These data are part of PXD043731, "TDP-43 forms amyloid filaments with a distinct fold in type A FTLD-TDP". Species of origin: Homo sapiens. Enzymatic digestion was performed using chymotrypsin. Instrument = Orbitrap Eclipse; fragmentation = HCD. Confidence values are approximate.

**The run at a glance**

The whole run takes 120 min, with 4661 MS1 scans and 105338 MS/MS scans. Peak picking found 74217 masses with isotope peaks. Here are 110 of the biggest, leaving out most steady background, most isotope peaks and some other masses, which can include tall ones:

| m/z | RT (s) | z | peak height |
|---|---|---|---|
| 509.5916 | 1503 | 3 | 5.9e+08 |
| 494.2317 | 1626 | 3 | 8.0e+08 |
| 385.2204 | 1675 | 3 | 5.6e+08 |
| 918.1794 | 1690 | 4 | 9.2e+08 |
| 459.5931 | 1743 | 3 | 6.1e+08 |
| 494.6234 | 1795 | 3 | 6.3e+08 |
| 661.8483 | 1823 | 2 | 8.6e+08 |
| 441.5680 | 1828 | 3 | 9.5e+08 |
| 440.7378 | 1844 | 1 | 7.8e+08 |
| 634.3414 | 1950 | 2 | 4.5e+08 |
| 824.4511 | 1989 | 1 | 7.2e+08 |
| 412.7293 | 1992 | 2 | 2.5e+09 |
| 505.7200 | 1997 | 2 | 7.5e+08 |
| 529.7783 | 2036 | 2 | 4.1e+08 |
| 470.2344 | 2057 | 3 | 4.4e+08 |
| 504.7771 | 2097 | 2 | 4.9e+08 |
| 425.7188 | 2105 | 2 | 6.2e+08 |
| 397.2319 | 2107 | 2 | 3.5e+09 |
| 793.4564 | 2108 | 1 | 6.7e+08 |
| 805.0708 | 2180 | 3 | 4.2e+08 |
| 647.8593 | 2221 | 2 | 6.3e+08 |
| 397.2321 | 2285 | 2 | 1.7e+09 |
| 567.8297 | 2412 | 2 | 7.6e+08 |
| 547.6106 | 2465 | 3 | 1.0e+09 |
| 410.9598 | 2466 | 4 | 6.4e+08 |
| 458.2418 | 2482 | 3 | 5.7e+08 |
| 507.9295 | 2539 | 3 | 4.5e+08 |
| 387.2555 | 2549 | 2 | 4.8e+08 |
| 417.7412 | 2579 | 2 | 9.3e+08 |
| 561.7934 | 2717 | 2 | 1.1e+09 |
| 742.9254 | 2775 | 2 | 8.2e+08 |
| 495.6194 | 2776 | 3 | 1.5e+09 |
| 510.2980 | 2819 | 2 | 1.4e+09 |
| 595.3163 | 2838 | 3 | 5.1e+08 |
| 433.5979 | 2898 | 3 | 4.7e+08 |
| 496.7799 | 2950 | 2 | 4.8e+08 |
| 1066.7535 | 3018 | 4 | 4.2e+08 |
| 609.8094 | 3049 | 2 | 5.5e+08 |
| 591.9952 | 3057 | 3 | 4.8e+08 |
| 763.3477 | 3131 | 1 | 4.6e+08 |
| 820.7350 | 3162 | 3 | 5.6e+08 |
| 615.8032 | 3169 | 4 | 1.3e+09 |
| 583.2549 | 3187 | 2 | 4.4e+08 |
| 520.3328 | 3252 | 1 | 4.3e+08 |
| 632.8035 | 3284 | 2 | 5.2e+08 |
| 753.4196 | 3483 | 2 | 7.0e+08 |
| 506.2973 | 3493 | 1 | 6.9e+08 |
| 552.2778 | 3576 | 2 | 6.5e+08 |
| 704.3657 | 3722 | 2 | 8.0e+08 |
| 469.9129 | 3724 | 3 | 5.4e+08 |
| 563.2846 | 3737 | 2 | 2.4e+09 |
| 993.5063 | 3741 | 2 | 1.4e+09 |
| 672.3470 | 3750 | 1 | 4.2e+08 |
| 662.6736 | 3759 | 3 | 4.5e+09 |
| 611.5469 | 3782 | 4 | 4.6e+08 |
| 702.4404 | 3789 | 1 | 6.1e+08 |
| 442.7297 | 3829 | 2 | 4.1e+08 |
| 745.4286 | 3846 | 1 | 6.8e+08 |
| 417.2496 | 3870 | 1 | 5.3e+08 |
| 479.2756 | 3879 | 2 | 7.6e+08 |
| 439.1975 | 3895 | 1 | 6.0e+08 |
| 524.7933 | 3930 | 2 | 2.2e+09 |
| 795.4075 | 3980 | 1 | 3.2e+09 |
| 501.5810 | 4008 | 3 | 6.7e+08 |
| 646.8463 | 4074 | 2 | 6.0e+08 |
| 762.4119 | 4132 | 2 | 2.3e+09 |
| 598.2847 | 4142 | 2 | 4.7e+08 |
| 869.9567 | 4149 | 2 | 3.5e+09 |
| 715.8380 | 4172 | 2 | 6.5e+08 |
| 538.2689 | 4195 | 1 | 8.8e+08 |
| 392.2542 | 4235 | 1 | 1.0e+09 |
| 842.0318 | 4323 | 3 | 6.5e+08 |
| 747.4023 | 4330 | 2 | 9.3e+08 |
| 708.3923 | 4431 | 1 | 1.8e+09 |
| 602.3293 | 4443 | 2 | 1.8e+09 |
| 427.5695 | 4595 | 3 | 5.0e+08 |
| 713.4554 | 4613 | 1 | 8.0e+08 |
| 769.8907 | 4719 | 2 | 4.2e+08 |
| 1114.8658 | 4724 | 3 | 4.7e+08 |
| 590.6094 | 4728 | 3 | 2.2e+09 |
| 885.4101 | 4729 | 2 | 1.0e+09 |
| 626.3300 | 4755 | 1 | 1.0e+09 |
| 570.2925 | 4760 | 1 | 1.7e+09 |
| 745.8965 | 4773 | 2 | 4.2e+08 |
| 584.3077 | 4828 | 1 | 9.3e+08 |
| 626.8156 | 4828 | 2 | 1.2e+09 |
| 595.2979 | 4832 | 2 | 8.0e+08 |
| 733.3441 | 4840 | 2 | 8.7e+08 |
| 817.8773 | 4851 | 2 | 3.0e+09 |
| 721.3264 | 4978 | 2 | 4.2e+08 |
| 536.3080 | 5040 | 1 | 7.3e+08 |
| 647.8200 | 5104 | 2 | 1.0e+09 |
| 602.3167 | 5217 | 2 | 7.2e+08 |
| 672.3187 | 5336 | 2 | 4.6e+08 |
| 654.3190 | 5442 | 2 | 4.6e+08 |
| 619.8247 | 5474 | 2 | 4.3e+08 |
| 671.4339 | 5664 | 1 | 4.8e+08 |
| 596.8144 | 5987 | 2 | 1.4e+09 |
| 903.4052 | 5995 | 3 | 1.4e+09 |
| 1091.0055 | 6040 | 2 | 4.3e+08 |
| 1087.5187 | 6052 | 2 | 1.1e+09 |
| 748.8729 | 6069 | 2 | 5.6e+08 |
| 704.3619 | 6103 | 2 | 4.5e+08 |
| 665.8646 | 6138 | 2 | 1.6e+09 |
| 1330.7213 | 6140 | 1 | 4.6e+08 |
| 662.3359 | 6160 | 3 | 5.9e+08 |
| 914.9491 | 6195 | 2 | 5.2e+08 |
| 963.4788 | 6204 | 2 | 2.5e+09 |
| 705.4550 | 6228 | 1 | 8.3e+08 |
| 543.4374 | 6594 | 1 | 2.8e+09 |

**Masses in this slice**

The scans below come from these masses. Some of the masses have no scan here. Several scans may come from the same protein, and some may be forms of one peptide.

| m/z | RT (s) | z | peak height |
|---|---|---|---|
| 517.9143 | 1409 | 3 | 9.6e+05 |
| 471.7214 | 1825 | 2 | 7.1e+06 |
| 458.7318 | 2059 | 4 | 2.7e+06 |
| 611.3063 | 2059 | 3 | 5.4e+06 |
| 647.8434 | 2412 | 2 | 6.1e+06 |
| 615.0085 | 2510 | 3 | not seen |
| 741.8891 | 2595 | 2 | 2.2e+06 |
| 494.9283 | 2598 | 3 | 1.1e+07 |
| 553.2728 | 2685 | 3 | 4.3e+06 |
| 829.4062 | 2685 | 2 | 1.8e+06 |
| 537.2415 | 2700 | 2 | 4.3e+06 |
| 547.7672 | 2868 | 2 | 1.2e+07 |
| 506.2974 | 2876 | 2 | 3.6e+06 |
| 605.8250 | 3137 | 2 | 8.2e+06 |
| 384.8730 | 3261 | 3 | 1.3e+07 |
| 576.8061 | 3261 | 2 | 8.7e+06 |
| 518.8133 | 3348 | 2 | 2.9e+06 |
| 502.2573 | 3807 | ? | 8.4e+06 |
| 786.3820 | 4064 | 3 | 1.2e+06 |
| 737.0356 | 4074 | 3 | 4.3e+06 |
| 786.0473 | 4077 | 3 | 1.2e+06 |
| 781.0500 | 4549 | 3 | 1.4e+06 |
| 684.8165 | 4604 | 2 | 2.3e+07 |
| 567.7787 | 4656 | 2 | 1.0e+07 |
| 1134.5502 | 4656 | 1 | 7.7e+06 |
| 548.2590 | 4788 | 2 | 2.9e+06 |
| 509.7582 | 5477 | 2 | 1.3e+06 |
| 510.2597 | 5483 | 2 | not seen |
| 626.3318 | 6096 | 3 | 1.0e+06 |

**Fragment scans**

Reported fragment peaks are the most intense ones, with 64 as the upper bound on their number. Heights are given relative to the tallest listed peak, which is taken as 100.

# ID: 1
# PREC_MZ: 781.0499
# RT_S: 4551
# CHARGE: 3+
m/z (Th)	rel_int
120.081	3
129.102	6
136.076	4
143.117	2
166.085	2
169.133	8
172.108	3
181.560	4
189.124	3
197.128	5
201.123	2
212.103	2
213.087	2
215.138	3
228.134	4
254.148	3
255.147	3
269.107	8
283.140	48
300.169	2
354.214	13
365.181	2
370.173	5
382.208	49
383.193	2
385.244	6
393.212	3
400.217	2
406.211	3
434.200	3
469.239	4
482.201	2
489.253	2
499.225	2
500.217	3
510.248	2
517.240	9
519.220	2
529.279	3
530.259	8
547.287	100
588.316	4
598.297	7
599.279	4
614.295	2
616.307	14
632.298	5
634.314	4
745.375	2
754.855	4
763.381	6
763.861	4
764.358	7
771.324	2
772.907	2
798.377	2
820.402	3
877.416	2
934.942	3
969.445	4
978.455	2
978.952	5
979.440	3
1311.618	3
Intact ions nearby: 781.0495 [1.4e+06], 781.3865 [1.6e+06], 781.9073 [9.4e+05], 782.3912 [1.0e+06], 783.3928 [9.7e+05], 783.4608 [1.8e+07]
First choice: MHIQC[Carbamidomethyl]TKPDTVGSALNDSPVGL at M+1
Confidence: 0.90
Ions assigned: 269.107 (b2), 764.358 (b14^2+ M+1), 385.244 (y4), 978.952 (b18^2+ M+1), 763.861 (b14^2+), 969.445 (b18-18^2+), 754.855 (b14-18^2+), 820.402 (b15^2+), 934.942 (b17^2+), 1311.618 (b11), 189.124 (y2), 979.440 (b8-17), 510.248 (b4), 877.416 (b16^2+), 978.455 (b18^2+), 771.324 (b6)

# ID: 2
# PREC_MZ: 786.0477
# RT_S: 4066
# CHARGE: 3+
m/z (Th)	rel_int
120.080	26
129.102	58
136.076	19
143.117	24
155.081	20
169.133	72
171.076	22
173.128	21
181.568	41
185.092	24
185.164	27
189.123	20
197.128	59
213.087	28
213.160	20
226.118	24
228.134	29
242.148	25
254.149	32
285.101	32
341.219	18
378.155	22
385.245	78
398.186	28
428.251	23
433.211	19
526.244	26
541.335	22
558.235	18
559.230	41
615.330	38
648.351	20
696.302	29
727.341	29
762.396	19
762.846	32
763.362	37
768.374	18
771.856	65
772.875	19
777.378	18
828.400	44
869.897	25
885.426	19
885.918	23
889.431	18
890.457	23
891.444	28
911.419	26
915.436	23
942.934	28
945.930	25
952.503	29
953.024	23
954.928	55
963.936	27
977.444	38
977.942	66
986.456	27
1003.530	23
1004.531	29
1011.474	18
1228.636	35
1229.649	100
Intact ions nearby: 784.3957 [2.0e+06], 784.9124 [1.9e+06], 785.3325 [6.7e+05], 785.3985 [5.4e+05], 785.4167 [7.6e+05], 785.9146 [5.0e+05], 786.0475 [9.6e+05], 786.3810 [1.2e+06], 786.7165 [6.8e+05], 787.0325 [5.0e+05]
First choice: M[Oxidation]HIQC[Carbamidomethyl]TKPDTVGSALNDSPVGL
Confidence: 0.90
Ions assigned: 1229.649 (y13), 385.245 (y4), 977.942 (b18-17^2+), 771.856 (b14^2+), 828.400 (b15^2+), 977.444 (b18-18^2+), 285.101 (b2), 762.846 (b14-18^2+), 254.149 (internal-PVG), 727.341 (b13-18^2+), 942.934 (b17^2+), 398.186 (b3), 986.456 (b18^2+), 526.244 (b4), 189.123 (y2), 885.426 (b16^2+)

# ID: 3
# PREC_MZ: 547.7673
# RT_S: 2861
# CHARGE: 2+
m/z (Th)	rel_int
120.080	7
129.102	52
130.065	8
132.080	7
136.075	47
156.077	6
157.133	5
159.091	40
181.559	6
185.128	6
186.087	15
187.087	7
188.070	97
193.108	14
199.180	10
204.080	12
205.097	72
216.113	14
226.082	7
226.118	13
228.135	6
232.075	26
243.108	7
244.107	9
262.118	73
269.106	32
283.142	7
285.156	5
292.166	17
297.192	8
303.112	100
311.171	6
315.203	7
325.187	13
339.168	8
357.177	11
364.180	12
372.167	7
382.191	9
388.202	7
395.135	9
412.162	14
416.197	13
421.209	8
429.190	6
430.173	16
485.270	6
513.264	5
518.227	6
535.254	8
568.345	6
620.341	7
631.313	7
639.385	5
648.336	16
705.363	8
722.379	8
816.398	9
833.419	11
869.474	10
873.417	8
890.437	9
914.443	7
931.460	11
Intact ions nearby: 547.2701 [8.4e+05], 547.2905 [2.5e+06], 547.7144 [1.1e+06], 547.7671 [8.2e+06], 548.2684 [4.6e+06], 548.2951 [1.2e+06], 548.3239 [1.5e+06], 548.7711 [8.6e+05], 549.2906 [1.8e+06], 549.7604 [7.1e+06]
First choice: YKENLGQGW
Confidence: 0.99
Ions assigned: 262.118 (y2), 205.097 (y1), 136.075 (imm(Y)), 159.091 (imm(W)), 292.166 (b2), 648.336 (b5), 430.173 (y4-17), 931.460 (y8), 357.177 (internal-ENL), 833.419 (b7), 890.437 (b8), 816.398 (b7-17), 244.107 (y2-18), 421.209 (b3), 535.254 (b4), 873.417 (b8-17), 705.363 (b6), 339.168 (internal-ENL-18), 620.341 (a5), 187.087 (y1-18), 243.108 (internal-GQG), 372.167 (y3-18), 914.443 (y8-17), 631.313 (b5-17), 518.227 (b4-17), 485.270 (internal-KENL), 429.190 (y4-18), 285.156 (internal-NLG)

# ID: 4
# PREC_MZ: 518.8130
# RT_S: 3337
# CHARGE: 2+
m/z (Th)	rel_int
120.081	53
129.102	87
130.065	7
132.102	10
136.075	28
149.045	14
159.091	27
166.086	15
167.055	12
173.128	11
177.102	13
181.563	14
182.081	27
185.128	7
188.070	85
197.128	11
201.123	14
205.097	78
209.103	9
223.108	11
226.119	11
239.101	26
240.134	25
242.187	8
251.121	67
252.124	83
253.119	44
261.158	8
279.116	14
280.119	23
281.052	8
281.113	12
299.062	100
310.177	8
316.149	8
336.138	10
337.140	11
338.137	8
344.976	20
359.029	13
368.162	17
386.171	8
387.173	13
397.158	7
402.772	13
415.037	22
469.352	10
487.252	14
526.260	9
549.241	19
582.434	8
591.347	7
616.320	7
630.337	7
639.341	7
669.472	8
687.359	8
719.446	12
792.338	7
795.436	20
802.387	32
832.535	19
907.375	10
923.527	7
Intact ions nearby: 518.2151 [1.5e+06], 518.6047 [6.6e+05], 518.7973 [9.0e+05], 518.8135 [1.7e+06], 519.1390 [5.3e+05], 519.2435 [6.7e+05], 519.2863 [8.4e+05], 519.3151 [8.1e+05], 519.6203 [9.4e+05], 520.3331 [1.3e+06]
First choice: LKKVISYW
Confidence: 0.99
Ions assigned: 205.097 (y1), 136.075 (imm(Y)), 159.091 (imm(W)), 795.436 (y6), 832.535 (b7), 368.162 (y2), 469.352 (b4), 582.434 (b5), 242.187 (b2), 669.472 (b6), 923.527 (y7)

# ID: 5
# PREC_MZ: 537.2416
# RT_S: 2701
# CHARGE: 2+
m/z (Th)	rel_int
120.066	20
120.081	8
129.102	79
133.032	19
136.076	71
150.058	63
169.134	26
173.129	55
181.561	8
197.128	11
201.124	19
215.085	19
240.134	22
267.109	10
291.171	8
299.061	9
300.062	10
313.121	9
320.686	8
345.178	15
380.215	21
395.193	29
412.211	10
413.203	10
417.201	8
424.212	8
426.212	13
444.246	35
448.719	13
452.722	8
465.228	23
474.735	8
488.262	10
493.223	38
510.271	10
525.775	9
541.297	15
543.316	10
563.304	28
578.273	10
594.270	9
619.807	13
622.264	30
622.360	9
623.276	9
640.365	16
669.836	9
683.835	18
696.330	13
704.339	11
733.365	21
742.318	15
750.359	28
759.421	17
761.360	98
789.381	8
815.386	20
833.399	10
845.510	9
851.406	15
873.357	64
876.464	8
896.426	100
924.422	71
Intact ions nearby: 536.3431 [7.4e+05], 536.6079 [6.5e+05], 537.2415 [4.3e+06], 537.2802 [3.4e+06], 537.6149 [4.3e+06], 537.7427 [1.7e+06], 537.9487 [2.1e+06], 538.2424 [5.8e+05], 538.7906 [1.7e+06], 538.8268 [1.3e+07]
First choice: SLMRESGYM
Confidence: 0.99
Ions assigned: 896.426 (a8), 761.360 (b7), 136.076 (imm(Y)), 924.422 (b8), 873.357 (y7), 150.058 (y1), 173.129 (a2), 733.365 (a7), 201.124 (b2), 742.318 (y6), 704.339 (b6), 488.262 (b4), 313.121 (y2)

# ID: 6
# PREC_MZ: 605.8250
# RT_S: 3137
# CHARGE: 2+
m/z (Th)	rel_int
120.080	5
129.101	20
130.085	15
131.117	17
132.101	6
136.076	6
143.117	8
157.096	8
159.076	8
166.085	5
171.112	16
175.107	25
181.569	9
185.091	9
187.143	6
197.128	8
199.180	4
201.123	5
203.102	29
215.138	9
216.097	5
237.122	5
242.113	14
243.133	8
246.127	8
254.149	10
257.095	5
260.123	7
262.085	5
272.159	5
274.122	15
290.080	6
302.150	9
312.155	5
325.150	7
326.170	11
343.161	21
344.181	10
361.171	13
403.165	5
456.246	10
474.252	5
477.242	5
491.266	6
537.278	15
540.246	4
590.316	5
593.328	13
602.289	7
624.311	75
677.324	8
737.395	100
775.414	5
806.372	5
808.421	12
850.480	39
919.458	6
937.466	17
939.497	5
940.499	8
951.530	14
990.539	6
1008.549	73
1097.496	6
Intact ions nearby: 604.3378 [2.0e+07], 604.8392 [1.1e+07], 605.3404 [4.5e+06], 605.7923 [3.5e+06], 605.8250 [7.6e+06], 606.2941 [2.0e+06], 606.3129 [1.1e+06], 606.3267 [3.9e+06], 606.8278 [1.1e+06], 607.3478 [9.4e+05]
First choice: TTGTIISSQRF
Confidence: 0.99
Ions assigned: 737.395 (y6), 624.311 (y5), 1008.549 (y9), 850.480 (y7), 203.102 (b2), 175.107 (a2), 343.161 (b4-18), 537.278 (y4), 242.113 (b3-18), 951.530 (y8), 361.171 (b4), 254.149 (internal-GTI-18), 456.246 (b5-18), 185.091 (b2-18), 215.138 (internal-TI), 159.076 (internal-TG), 197.128 (internal-TI-18), 260.123 (b3), 187.143 (internal-TI-28), 990.539 (y9-18), 272.159 (internal-GTI), 166.085 (y1), 201.123 (internal-IS), 474.252 (b5), 120.080 (imm(F)), 216.097 (internal-SQ)

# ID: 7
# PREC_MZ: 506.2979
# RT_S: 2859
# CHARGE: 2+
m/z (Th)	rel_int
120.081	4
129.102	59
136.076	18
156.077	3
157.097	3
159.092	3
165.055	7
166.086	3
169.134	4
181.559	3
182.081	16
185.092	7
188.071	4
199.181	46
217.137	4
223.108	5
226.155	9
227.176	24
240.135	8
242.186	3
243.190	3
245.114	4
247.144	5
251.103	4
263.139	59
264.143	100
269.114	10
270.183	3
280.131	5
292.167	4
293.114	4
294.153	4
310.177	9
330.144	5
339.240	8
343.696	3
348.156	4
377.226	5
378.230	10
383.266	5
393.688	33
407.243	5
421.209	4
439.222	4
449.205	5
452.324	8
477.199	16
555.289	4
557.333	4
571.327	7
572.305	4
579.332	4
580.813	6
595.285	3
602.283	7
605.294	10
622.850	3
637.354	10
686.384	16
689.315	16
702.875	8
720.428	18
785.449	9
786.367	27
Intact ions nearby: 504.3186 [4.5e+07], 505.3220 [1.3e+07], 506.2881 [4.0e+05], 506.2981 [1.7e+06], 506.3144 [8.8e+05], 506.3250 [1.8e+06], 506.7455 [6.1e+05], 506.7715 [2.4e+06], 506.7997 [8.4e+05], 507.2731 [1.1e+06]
First choice: KYPKLISY
Confidence: 0.30
Lower-ranked matches: something else (confidence 0.70)
Ions assigned: 136.076 (imm(Y)), 720.428 (y6), 182.081 (y1), 269.114 (y2), 407.243 (b7-17^2+), 251.103 (y2-18), 292.167 (b2)

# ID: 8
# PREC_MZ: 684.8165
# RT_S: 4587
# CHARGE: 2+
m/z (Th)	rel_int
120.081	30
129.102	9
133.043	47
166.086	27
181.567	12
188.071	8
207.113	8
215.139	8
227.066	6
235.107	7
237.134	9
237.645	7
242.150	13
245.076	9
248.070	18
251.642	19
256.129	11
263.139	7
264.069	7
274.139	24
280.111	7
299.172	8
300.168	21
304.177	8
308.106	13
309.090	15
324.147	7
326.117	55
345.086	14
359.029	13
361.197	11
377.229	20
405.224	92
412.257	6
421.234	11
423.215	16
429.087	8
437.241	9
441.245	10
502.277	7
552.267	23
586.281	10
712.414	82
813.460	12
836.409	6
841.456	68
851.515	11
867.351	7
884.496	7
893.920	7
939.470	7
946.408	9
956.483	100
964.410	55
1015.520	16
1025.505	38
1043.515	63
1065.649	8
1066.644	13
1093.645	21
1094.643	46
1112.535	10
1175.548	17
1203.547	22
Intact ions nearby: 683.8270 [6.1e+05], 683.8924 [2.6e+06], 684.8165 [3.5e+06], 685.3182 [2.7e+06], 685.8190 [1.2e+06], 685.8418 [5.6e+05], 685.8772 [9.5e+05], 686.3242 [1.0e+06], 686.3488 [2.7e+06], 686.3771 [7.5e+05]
First choice: RFTPPLEDSC[Carbamidomethyl]F
Confidence: 0.99
Ions assigned: 956.483 (b8), 405.224 (b3), 712.414 (b6), 841.456 (b7), 1043.515 (b9), 326.117 (y2), 964.410 (y8), 133.043 (imm(C(cam))), 1025.505 (b9-18), 120.081 (imm(F)), 166.086 (y1), 552.267 (internal-PPLED), 1203.547 (b10), 300.168 (b5^2+), 377.229 (a3), 248.070 (internal-SC[Carbamidomethyl]), 1175.548 (a10), 1015.520 (a9), 308.106 (y2-18), 813.460 (a7), 421.234 (b7^2+), 245.076 (internal-ED), 437.241 (internal-PPLE), 304.177 (b2), 867.351 (y7), 502.277 (b4), 227.066 (internal-ED-18)

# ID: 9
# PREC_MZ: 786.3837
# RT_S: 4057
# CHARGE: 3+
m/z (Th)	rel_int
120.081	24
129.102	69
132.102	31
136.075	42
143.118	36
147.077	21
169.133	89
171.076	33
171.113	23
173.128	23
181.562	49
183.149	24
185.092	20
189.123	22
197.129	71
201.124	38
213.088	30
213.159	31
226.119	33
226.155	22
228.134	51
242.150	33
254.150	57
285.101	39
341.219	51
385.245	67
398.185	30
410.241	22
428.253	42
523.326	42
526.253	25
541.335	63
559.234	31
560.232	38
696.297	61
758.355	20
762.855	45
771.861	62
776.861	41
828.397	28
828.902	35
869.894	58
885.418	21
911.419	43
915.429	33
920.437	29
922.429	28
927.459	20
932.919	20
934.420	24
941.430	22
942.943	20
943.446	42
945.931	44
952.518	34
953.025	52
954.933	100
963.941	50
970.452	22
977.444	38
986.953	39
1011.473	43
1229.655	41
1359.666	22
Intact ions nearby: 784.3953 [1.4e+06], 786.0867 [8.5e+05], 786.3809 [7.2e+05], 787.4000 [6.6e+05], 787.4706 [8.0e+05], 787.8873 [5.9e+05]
First choice: M[Oxidation]HIQC[Carbamidomethyl]TKPDTVGSALNDSPVGL at M+1
Confidence: 0.98
Ions assigned: 385.245 (y4), 771.861 (b14^2+), 254.150 (internal-PVG), 762.855 (b14-18^2+), 943.446 (b17^2+ M+1), 1229.655 (y13), 285.101 (b2), 977.444 (b18-18^2+), 828.902 (b15^2+ M+1), 915.429 (b7), 132.102 (y1), 398.185 (b3), 828.397 (b15^2+), 526.253 (b4), 934.420 (b17-17^2+), 171.113 (y2-18), 189.123 (y2), 885.418 (b16^2+), 942.943 (b17^2+)

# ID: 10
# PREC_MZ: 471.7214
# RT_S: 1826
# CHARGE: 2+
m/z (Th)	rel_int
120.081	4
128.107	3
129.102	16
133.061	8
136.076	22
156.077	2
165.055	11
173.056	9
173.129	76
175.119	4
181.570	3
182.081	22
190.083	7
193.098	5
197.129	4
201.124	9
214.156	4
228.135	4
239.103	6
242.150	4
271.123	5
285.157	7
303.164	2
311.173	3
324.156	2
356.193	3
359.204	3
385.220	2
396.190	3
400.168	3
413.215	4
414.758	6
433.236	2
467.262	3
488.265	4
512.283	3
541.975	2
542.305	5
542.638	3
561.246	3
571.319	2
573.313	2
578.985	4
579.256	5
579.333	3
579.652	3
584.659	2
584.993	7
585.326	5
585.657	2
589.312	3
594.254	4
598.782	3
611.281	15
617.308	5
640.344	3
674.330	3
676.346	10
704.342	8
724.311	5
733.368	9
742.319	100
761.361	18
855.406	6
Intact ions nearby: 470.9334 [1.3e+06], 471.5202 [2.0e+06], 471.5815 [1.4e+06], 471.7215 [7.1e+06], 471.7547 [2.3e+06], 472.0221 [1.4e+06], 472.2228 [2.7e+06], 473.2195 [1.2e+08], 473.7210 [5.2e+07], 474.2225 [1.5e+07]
Compared with scan 5, the neutral mass is about 131.04 Da lighter. Shared peaks include scan 5's b2, b4, b6 and b7. Moved by the same mass: that scan's y2 to 182.081 (y1 here), y6 to 611.281 (y5 here), y7 to 742.319 (y6 here).
First choice: SLMRESGY
Confidence: 0.99
Ions assigned: 742.319 (y6), 173.129 (a2), 182.081 (y1), 136.076 (imm(Y)), 761.361 (b7), 611.281 (y5), 676.346 (a6), 201.124 (b2), 733.368 (a7), 704.342 (b6), 239.103 (y2), 855.406 (y7), 724.311 (y6-18), 617.308 (b5), 488.265 (b4), 594.254 (y5-17), 589.312 (a5)

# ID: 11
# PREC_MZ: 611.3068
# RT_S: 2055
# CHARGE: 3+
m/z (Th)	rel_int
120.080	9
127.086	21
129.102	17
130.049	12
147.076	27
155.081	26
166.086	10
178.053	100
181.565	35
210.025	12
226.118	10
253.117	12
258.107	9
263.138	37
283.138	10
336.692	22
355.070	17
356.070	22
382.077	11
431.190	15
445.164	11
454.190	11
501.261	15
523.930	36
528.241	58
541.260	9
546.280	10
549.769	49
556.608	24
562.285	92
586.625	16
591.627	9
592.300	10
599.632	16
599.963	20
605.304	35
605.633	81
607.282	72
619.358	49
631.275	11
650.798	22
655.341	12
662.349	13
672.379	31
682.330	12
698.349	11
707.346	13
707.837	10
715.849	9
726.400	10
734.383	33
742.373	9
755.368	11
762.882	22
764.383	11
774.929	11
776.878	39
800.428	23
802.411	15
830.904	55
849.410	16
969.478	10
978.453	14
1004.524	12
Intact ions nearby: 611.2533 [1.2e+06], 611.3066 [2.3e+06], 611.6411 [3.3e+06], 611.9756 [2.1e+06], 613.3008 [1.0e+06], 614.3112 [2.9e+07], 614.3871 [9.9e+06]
First choice: GPGTRSAAREDDSIRPF
Confidence: 0.99
Ions assigned: 605.633 (precursor-17^3+), 607.282 (b12^2+), 830.904 (y15-17^2+), 619.358 (y5), 549.769 (b11^2+), 776.878 (b15-17^2+), 263.138 (y2), 605.304 (precursor-18^3+), 734.383 (y6), 155.081 (b2), 650.798 (b13^2+), 127.086 (a2), 849.410 (y7), 978.453 (y8), 707.346 (b14^2+), 682.330 (y12^2+), 698.349 (b8), 592.300 (y16^3+), 166.086 (y1), 120.080 (imm(F)), 541.260 (b11-17^2+)

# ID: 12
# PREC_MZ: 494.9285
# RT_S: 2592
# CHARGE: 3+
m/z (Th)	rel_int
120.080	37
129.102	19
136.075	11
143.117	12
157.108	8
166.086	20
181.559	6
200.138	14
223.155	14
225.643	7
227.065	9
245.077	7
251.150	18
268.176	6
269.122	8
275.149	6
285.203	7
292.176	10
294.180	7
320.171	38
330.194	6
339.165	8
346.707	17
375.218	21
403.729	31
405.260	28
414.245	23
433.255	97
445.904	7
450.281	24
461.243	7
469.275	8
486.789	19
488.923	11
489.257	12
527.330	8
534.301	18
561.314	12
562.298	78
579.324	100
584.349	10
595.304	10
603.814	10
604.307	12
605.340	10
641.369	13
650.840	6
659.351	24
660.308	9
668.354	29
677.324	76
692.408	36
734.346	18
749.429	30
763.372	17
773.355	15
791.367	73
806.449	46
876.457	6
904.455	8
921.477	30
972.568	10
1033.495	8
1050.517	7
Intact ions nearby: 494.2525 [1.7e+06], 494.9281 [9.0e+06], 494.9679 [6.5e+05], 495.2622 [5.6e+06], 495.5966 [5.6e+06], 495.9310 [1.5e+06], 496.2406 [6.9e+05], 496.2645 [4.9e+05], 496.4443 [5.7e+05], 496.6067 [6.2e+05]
First choice: RYLEDGGLERKF
Confidence: 0.99
Ions assigned: 579.324 (y4), 433.255 (b3), 562.298 (b4), 677.324 (b5), 791.367 (b7), 806.449 (y7), 320.171 (b2), 120.080 (imm(F)), 692.408 (y5), 403.729 (y7^2+), 921.477 (y8), 749.429 (y6), 405.260 (a3), 659.351 (b11^2+), 450.281 (y3), 414.245 (internal-ERK), 375.218 (y6^2+), 166.086 (y1), 534.301 (a4), 734.346 (b6), 346.707 (y5^2+), 763.372 (a7), 773.355 (b7-18), 561.314 (y4-18), 489.257 (precursor-17^3+), 488.923 (precursor-18^3+), 136.075 (imm(Y)), 595.304 (b10^2+), 292.176 (a2), 227.065 (internal-ED-18), 1033.495 (b9), 339.165 (b5^2+), 904.455 (b8), 527.330 (internal-LERK), 461.243 (y8^2+), 245.077 (internal-ED), 294.180 (y2), 1050.517 (y9), 285.203 (internal-RK), 225.643 (y3^2+), 876.457 (a8), 650.840 (b11-17^2+)

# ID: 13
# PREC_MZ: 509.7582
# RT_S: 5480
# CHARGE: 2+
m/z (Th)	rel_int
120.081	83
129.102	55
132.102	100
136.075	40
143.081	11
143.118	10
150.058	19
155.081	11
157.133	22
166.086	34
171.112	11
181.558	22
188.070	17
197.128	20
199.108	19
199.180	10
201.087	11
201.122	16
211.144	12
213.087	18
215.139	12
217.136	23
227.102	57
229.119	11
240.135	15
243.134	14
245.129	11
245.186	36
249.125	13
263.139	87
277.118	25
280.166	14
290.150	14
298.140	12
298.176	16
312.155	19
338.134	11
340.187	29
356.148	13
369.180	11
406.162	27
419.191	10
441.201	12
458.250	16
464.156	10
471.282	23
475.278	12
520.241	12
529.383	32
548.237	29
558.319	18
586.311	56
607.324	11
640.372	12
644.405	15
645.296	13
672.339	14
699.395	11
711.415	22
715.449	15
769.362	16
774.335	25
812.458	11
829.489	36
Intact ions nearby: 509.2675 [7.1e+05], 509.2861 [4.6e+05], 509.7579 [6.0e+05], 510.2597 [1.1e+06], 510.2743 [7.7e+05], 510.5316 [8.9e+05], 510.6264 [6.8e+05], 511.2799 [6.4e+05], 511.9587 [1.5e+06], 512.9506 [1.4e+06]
First choice: AAFEEPELL
Confidence: 0.99
Ions assigned: 132.102 (y1), 120.081 (imm(F)), 245.186 (y2), 340.187 (internal-PEL), 548.237 (b5), 406.162 (internal-FEE), 774.335 (b7), 471.282 (y4), 290.150 (b3), 645.296 (b6), 356.148 (internal-EEP), 520.241 (a5), 143.081 (b2), 338.134 (internal-EEP-18), 419.191 (b4)

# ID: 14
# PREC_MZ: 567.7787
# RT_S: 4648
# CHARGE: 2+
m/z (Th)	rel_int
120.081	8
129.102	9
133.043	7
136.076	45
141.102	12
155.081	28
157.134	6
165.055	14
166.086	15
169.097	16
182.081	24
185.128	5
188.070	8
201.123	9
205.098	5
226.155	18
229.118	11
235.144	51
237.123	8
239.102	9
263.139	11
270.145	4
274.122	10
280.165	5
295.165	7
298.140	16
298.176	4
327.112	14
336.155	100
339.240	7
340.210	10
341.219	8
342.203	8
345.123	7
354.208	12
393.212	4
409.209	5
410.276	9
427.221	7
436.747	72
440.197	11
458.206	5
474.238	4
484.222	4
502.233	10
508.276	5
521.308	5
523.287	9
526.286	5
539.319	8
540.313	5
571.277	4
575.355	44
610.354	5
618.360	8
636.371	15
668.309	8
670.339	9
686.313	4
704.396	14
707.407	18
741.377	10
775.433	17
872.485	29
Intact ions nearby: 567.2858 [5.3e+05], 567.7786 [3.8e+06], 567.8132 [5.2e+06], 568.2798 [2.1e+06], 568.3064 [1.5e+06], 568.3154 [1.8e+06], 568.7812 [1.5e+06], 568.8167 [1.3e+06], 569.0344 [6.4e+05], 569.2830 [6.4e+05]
First choice: EVIC[Carbamidomethyl]PSIPGY
Confidence: 0.99
Ions assigned: 336.155 (y3), 136.076 (imm(Y)), 182.081 (y1), 327.112 (internal-C[Carbamidomethyl]PS-18), 229.118 (b2), 502.233 (b4), 201.123 (a2), 239.102 (y2), 342.203 (b3), 668.309 (b6-18), 133.043 (imm(C(cam))), 345.123 (internal-C[Carbamidomethyl]PS), 458.206 (internal-IC[Carbamidomethyl]PS), 280.165 (internal-PSI-18), 686.313 (b6), 474.238 (a4), 484.222 (b4-18), 298.176 (internal-PSI)

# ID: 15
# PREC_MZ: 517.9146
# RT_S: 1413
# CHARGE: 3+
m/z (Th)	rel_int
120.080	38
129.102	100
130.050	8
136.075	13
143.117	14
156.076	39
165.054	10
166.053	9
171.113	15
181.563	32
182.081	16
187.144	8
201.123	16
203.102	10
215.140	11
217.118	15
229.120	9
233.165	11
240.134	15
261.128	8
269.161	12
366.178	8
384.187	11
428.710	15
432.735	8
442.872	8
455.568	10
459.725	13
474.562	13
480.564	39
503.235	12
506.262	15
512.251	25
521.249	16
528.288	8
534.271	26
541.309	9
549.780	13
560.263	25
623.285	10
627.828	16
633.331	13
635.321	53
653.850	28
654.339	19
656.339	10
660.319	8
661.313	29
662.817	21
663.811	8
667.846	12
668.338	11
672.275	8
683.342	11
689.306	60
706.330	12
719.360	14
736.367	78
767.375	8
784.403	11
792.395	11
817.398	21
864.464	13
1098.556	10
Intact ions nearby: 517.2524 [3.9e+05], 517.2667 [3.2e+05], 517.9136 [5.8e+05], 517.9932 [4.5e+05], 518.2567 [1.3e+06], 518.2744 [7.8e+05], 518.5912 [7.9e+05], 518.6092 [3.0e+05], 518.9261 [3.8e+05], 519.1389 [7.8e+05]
First choice: KVETSDEEIHDLH
Confidence: 0.90
Ions assigned: 156.076 (y1), 521.249 (y4), 269.161 (y2), 503.235 (y4-18), 384.187 (y3), 366.178 (y3-18), 660.319 (b6), 261.128 (y4^2+)

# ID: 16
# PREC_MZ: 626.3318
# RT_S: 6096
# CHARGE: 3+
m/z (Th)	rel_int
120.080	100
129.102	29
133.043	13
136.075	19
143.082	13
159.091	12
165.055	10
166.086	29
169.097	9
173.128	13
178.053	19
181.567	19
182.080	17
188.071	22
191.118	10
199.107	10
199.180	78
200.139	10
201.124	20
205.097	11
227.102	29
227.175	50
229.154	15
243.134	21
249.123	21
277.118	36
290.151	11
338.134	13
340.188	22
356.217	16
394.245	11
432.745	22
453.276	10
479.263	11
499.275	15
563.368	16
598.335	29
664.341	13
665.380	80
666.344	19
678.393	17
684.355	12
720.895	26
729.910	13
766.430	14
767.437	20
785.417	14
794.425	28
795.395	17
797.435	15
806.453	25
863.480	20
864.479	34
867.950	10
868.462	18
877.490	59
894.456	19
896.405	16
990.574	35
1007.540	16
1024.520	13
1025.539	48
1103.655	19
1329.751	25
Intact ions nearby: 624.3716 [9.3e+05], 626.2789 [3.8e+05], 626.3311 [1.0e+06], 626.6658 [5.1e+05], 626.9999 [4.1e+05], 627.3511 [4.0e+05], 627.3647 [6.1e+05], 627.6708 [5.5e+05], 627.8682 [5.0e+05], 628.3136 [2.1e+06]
Against scan 13, the neutral mass is about 858.47 Da heavier. The peaks in common include that scan's b2 and b3. Shifted by that mass: scan 13's y1 to 990.574 (y8 here), y2 to 1103.655 (y9 here), y4 to 1329.751 (y11 here).
First choice: AAFEEPELLAQDIRKF
Confidence: 0.99
Ions assigned: 120.080 (imm(F)), 665.380 (y11^2+), 877.490 (y7), 990.574 (y8), 166.086 (y1), 794.425 (y13^2+), 720.895 (y12-18^2+), 806.453 (y6), 1329.751 (y11), 340.188 (internal-PEL), 1103.655 (y9), 678.393 (y5), 356.217 (internal-ELL), 563.368 (y4), 785.417 (y13-18^2+), 729.910 (y12^2+), 143.082 (b2), 290.151 (b3), 867.950 (y14^2+)

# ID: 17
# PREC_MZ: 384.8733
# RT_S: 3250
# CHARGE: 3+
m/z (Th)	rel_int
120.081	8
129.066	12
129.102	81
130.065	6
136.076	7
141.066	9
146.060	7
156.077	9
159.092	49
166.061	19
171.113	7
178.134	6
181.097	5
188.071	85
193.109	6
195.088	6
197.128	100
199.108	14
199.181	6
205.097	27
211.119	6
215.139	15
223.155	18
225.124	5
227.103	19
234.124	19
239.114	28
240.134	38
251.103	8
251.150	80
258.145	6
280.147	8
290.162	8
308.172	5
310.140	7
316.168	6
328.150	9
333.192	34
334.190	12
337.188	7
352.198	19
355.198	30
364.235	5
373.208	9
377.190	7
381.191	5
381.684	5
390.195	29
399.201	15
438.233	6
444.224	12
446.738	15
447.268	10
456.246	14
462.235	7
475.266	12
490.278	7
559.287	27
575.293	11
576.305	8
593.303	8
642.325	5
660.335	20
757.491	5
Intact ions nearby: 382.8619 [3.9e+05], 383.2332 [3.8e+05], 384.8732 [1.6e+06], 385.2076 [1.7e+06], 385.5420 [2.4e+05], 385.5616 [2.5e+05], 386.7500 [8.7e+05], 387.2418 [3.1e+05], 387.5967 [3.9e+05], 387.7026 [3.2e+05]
First choice: ELLHTPEKW
Confidence: 0.99
Ions assigned: 159.092 (imm(W)), 333.192 (y2), 355.198 (internal-PEK), 390.195 (y6-18^2+), 559.287 (y4), 205.097 (y1), 660.335 (y5), 352.198 (internal-LHT), 215.139 (a2), 446.738 (y7-18^2+), 399.201 (y6^2+), 456.246 (internal-TPEK), 475.266 (b4-18), 334.190 (internal-LHT-18), 444.224 (y3-18), 328.150 (internal-TPE), 280.147 (y4^2+), 462.235 (y3), 337.188 (b6-18^2+), 310.140 (internal-TPE-18), 316.168 (y2-17), 225.124 (b2-18), 364.235 (internal-LLH), 642.325 (y5-18)

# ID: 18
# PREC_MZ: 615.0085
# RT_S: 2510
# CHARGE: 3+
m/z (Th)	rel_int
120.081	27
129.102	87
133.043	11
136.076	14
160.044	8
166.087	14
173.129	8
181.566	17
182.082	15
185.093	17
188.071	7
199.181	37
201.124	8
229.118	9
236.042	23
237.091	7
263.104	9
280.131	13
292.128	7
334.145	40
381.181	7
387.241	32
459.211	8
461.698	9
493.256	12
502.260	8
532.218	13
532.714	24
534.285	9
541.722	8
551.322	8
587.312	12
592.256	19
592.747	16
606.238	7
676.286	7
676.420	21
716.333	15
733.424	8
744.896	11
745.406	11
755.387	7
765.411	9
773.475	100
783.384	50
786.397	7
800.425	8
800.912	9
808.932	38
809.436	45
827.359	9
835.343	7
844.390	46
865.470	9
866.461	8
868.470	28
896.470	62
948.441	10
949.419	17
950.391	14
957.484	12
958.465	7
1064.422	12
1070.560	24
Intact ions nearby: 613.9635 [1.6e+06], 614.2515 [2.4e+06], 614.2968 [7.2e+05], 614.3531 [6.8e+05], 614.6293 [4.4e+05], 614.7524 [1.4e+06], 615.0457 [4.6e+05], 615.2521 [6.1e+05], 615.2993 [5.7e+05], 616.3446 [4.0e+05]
First choice: LIQVERSEDPPKRIY
Confidence: 0.90
Ions assigned: 773.475 (y6), 809.436 (y13^2+ M+1), 808.932 (y13^2+), 199.181 (a2), 387.241 (y6^2+), 1070.560 (b9), 676.420 (y5), 182.082 (y1), 136.076 (imm(Y)), 744.896 (y12^2+), 865.470 (y14^2+), 800.425 (y13-17^2+)

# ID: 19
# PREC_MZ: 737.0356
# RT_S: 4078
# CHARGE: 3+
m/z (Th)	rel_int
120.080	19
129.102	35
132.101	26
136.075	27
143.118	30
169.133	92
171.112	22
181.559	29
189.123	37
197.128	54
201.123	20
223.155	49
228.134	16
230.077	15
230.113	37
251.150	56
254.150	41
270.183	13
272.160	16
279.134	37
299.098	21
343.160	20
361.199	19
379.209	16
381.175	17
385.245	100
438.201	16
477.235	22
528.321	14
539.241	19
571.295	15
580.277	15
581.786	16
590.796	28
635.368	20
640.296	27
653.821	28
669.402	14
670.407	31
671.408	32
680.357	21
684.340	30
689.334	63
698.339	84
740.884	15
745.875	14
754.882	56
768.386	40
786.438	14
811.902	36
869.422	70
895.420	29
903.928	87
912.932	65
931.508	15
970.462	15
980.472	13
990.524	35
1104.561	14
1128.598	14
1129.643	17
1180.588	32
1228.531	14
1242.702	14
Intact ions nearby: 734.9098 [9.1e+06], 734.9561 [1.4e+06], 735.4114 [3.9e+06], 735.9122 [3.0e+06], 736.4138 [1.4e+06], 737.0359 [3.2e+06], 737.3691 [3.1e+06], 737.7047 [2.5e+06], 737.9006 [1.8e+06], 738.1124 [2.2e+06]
Relative to scan 2, the neutral mass is about 147.04 Da lighter. Shared peaks include that scan's y2 and y4. Shifted by that mass, divided by the ion's charge: scan 2's b3 to 251.150 (b2 here), b4 to 379.209 (b3 here), b14^2+ to 698.339 (b13^2+ here), b15^2+ to 754.882 (b14^2+ here), b16^2+ to 811.902 (b15^2+ here).
First choice: HIQC[Carbamidomethyl]TKPDTVGSALNDSPVGL
Confidence: 0.99
Ions assigned: 385.245 (y4), 169.133 (internal-PV-28), 903.928 (b17-18^2+), 698.339 (b13^2+), 869.422 (b16^2+), 912.932 (b17^2+), 689.334 (b13-18^2+), 251.150 (b2), 754.882 (b14^2+), 197.128 (internal-PV), 223.155 (a2), 254.150 (internal-PVG), 768.386 (b6), 189.123 (y2), 811.902 (b15^2+), 1180.588 (b10), 653.821 (b12-18^2+), 590.796 (b10^2+), 640.296 (b5), 132.101 (y1), 171.112 (y2-18), 201.123 (internal-TV), 343.160 (internal-LND), 539.241 (b4), 361.199 (b3-18), 228.134 (internal-LN), 581.786 (b10-18^2+), 272.160 (internal-SAL), 379.209 (b3), 230.077 (internal-ND), 745.875 (b14-18^2+), 1128.598 (y12), 980.472 (b8), 270.183 (y3-18)

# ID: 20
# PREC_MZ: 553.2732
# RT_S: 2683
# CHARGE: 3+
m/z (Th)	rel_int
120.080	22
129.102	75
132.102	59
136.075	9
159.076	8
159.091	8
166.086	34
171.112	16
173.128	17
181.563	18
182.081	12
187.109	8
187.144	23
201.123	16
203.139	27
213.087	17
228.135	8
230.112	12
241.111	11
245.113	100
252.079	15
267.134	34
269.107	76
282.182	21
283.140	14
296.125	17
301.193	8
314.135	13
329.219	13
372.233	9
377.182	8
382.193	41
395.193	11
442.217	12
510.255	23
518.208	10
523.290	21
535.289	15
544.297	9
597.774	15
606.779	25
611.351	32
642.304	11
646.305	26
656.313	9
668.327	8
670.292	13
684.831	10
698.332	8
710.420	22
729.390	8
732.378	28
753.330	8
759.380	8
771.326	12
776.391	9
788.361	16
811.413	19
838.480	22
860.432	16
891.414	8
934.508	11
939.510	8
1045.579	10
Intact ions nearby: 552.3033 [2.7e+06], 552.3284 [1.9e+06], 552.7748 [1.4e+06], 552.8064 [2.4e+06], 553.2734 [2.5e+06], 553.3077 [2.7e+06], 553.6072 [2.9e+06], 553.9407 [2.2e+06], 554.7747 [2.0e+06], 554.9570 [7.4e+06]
First choice: MHIQC[Carbamidomethyl]TKPDTVGSAL
Confidence: 0.99
Ions assigned: 269.107 (b2), 132.102 (y1), 382.193 (b3), 203.139 (y2), 606.779 (b10^2+), 510.255 (b4), 296.125 (internal-PDT-18), 597.774 (b10-18^2+), 670.292 (b5), 314.135 (internal-PDT), 771.326 (b6), 241.111 (a2), 684.831 (b12^2+), 656.313 (b11^2+), 753.330 (b6-18), 759.380 (y8)
Likely interfering peptide: KLSPGQVQTF (2+, m/z 552.81): 166.086 (y1), 267.134 (y2), 329.219 (b3), 395.193 (y3), 611.351 (b6), 710.420 (b7), 776.391 (y7), 838.480 (b8)

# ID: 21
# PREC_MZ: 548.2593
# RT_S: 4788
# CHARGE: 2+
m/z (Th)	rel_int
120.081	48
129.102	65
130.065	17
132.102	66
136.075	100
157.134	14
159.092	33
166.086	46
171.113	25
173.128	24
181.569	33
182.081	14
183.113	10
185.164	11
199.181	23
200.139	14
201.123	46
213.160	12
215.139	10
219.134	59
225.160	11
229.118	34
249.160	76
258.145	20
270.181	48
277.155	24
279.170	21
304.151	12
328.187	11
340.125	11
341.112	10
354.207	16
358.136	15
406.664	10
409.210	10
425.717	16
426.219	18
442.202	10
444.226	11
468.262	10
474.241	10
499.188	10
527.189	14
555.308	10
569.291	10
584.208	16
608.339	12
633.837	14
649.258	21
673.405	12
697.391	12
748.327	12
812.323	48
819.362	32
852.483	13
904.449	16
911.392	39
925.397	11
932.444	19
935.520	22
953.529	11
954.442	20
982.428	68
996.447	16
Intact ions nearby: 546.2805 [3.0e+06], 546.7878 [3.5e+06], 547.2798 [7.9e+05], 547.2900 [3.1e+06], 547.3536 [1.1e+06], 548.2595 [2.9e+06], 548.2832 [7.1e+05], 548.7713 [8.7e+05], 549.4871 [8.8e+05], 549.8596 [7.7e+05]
First choice: YIQGGDWGSL
Confidence: 0.65
Lower-ranked matches: something else (confidence 0.35)
Ions assigned: 136.075 (imm(Y)), 249.160 (a2), 132.102 (y1), 219.134 (y2), 201.123 (y2-18), 159.092 (imm(W)), 819.362 (y8), 277.155 (b2), 258.145 (y3-18), 932.444 (y9), 358.136 (internal-QGGD), 444.226 (b4-18)

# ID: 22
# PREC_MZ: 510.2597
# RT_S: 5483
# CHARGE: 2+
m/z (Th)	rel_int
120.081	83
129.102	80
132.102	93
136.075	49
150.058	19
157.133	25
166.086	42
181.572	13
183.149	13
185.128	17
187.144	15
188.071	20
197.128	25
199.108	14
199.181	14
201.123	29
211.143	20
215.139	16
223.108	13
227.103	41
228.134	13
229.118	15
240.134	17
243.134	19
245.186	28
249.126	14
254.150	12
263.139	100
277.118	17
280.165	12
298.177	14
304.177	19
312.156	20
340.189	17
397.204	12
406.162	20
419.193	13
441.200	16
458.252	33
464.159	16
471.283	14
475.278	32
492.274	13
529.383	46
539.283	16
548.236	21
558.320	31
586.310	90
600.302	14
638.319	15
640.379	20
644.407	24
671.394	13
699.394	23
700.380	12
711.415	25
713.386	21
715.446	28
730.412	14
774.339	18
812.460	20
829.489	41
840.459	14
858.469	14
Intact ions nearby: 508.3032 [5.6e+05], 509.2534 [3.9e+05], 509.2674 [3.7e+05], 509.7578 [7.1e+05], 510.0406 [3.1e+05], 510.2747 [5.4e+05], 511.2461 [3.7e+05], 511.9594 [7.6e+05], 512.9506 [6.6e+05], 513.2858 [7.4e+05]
First choice: AAFEEPELL at M+1
Confidence: 0.65
Lower-ranked matches: something else (confidence 0.35)
Ions assigned: 132.102 (y1), 120.081 (imm(F)), 245.186 (y2), 548.236 (b5), 774.339 (b7), 471.283 (y4), 419.193 (b4)

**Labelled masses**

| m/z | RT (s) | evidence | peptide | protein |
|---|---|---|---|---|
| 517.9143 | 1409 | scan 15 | KVETSDEEIHDLH | EPHX1 |
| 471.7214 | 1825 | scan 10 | SLMRESGY | EPHX1 |
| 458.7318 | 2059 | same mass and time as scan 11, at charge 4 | GPGTRSAAREDDSIRPF | EPHX1 |
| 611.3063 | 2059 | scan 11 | GPGTRSAAREDDSIRPF | EPHX1 |
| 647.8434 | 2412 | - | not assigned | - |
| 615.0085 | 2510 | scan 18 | LIQVERSEDPPKRIY | VPS13A |
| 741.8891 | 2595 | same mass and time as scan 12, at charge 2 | RYLEDGGLERKF | EPHX1 |
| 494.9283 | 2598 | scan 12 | RYLEDGGLERKF | EPHX1 |
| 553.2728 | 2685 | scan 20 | MHIQC[Carbamidomethyl]TKPDTVGSAL | EPHX1 |
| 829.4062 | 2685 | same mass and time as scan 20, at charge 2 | MHIQC[Carbamidomethyl]TKPDTVGSAL | EPHX1 |
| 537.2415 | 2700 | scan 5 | SLMRESGYM | EPHX1 |
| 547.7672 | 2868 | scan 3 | YKENLGQGW | EPHX1 |
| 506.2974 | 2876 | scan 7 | KYPKLISY (only a guess) | EPHX1, if the peptide is right |
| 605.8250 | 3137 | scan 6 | TTGTIISSQRF | EPHX1 |
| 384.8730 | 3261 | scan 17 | ELLHTPEKW | EPHX1 |
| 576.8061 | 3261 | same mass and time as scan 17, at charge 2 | ELLHTPEKW | EPHX1 |
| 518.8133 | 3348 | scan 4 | LKKVISYW | EPHX1 |
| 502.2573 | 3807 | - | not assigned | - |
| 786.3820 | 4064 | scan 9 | M[Oxidation]HIQC[Carbamidomethyl]TKPDTVGSALNDSPVGL at M+1 | EPHX1 |
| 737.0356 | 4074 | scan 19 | HIQC[Carbamidomethyl]TKPDTVGSALNDSPVGL | EPHX1 |
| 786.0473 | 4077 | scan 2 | M[Oxidation]HIQC[Carbamidomethyl]TKPDTVGSALNDSPVGL | EPHX1 |
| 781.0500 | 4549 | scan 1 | MHIQC[Carbamidomethyl]TKPDTVGSALNDSPVGL at M+1 | EPHX1 |
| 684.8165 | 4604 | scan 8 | RFTPPLEDSC[Carbamidomethyl]F | EPHX1 |
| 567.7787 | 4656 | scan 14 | EVIC[Carbamidomethyl]PSIPGY | EPHX1 |
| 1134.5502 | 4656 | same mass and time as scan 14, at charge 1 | EVIC[Carbamidomethyl]PSIPGY | EPHX1 |
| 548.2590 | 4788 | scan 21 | YIQGGDWGSL (uncertain) | EPHX1, if the peptide is right |
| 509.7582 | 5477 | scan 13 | AAFEEPELL | EPHX1 |
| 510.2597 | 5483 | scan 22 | AAFEEPELL at M+1 (uncertain) | EPHX1, if the peptide is right |
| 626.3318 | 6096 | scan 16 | AAFEEPELLAQDIRKF | EPHX1 |

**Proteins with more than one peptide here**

- Scans 1, 2, 3, 4, 5, 6, 8, 9, 10, 11, 12, 13, 14, 15, 16, 17, 19 and 20: 16 peptides of Epoxide hydrolase 1 (EPHX1, P07099). These scans cover residues 35-64, 71-81, 90-97, 179-188, 292-321, 338-349, 363-382, 404-412 and 433-448 of its 455 residues. Scans 7, 21 and 22 may belong here too.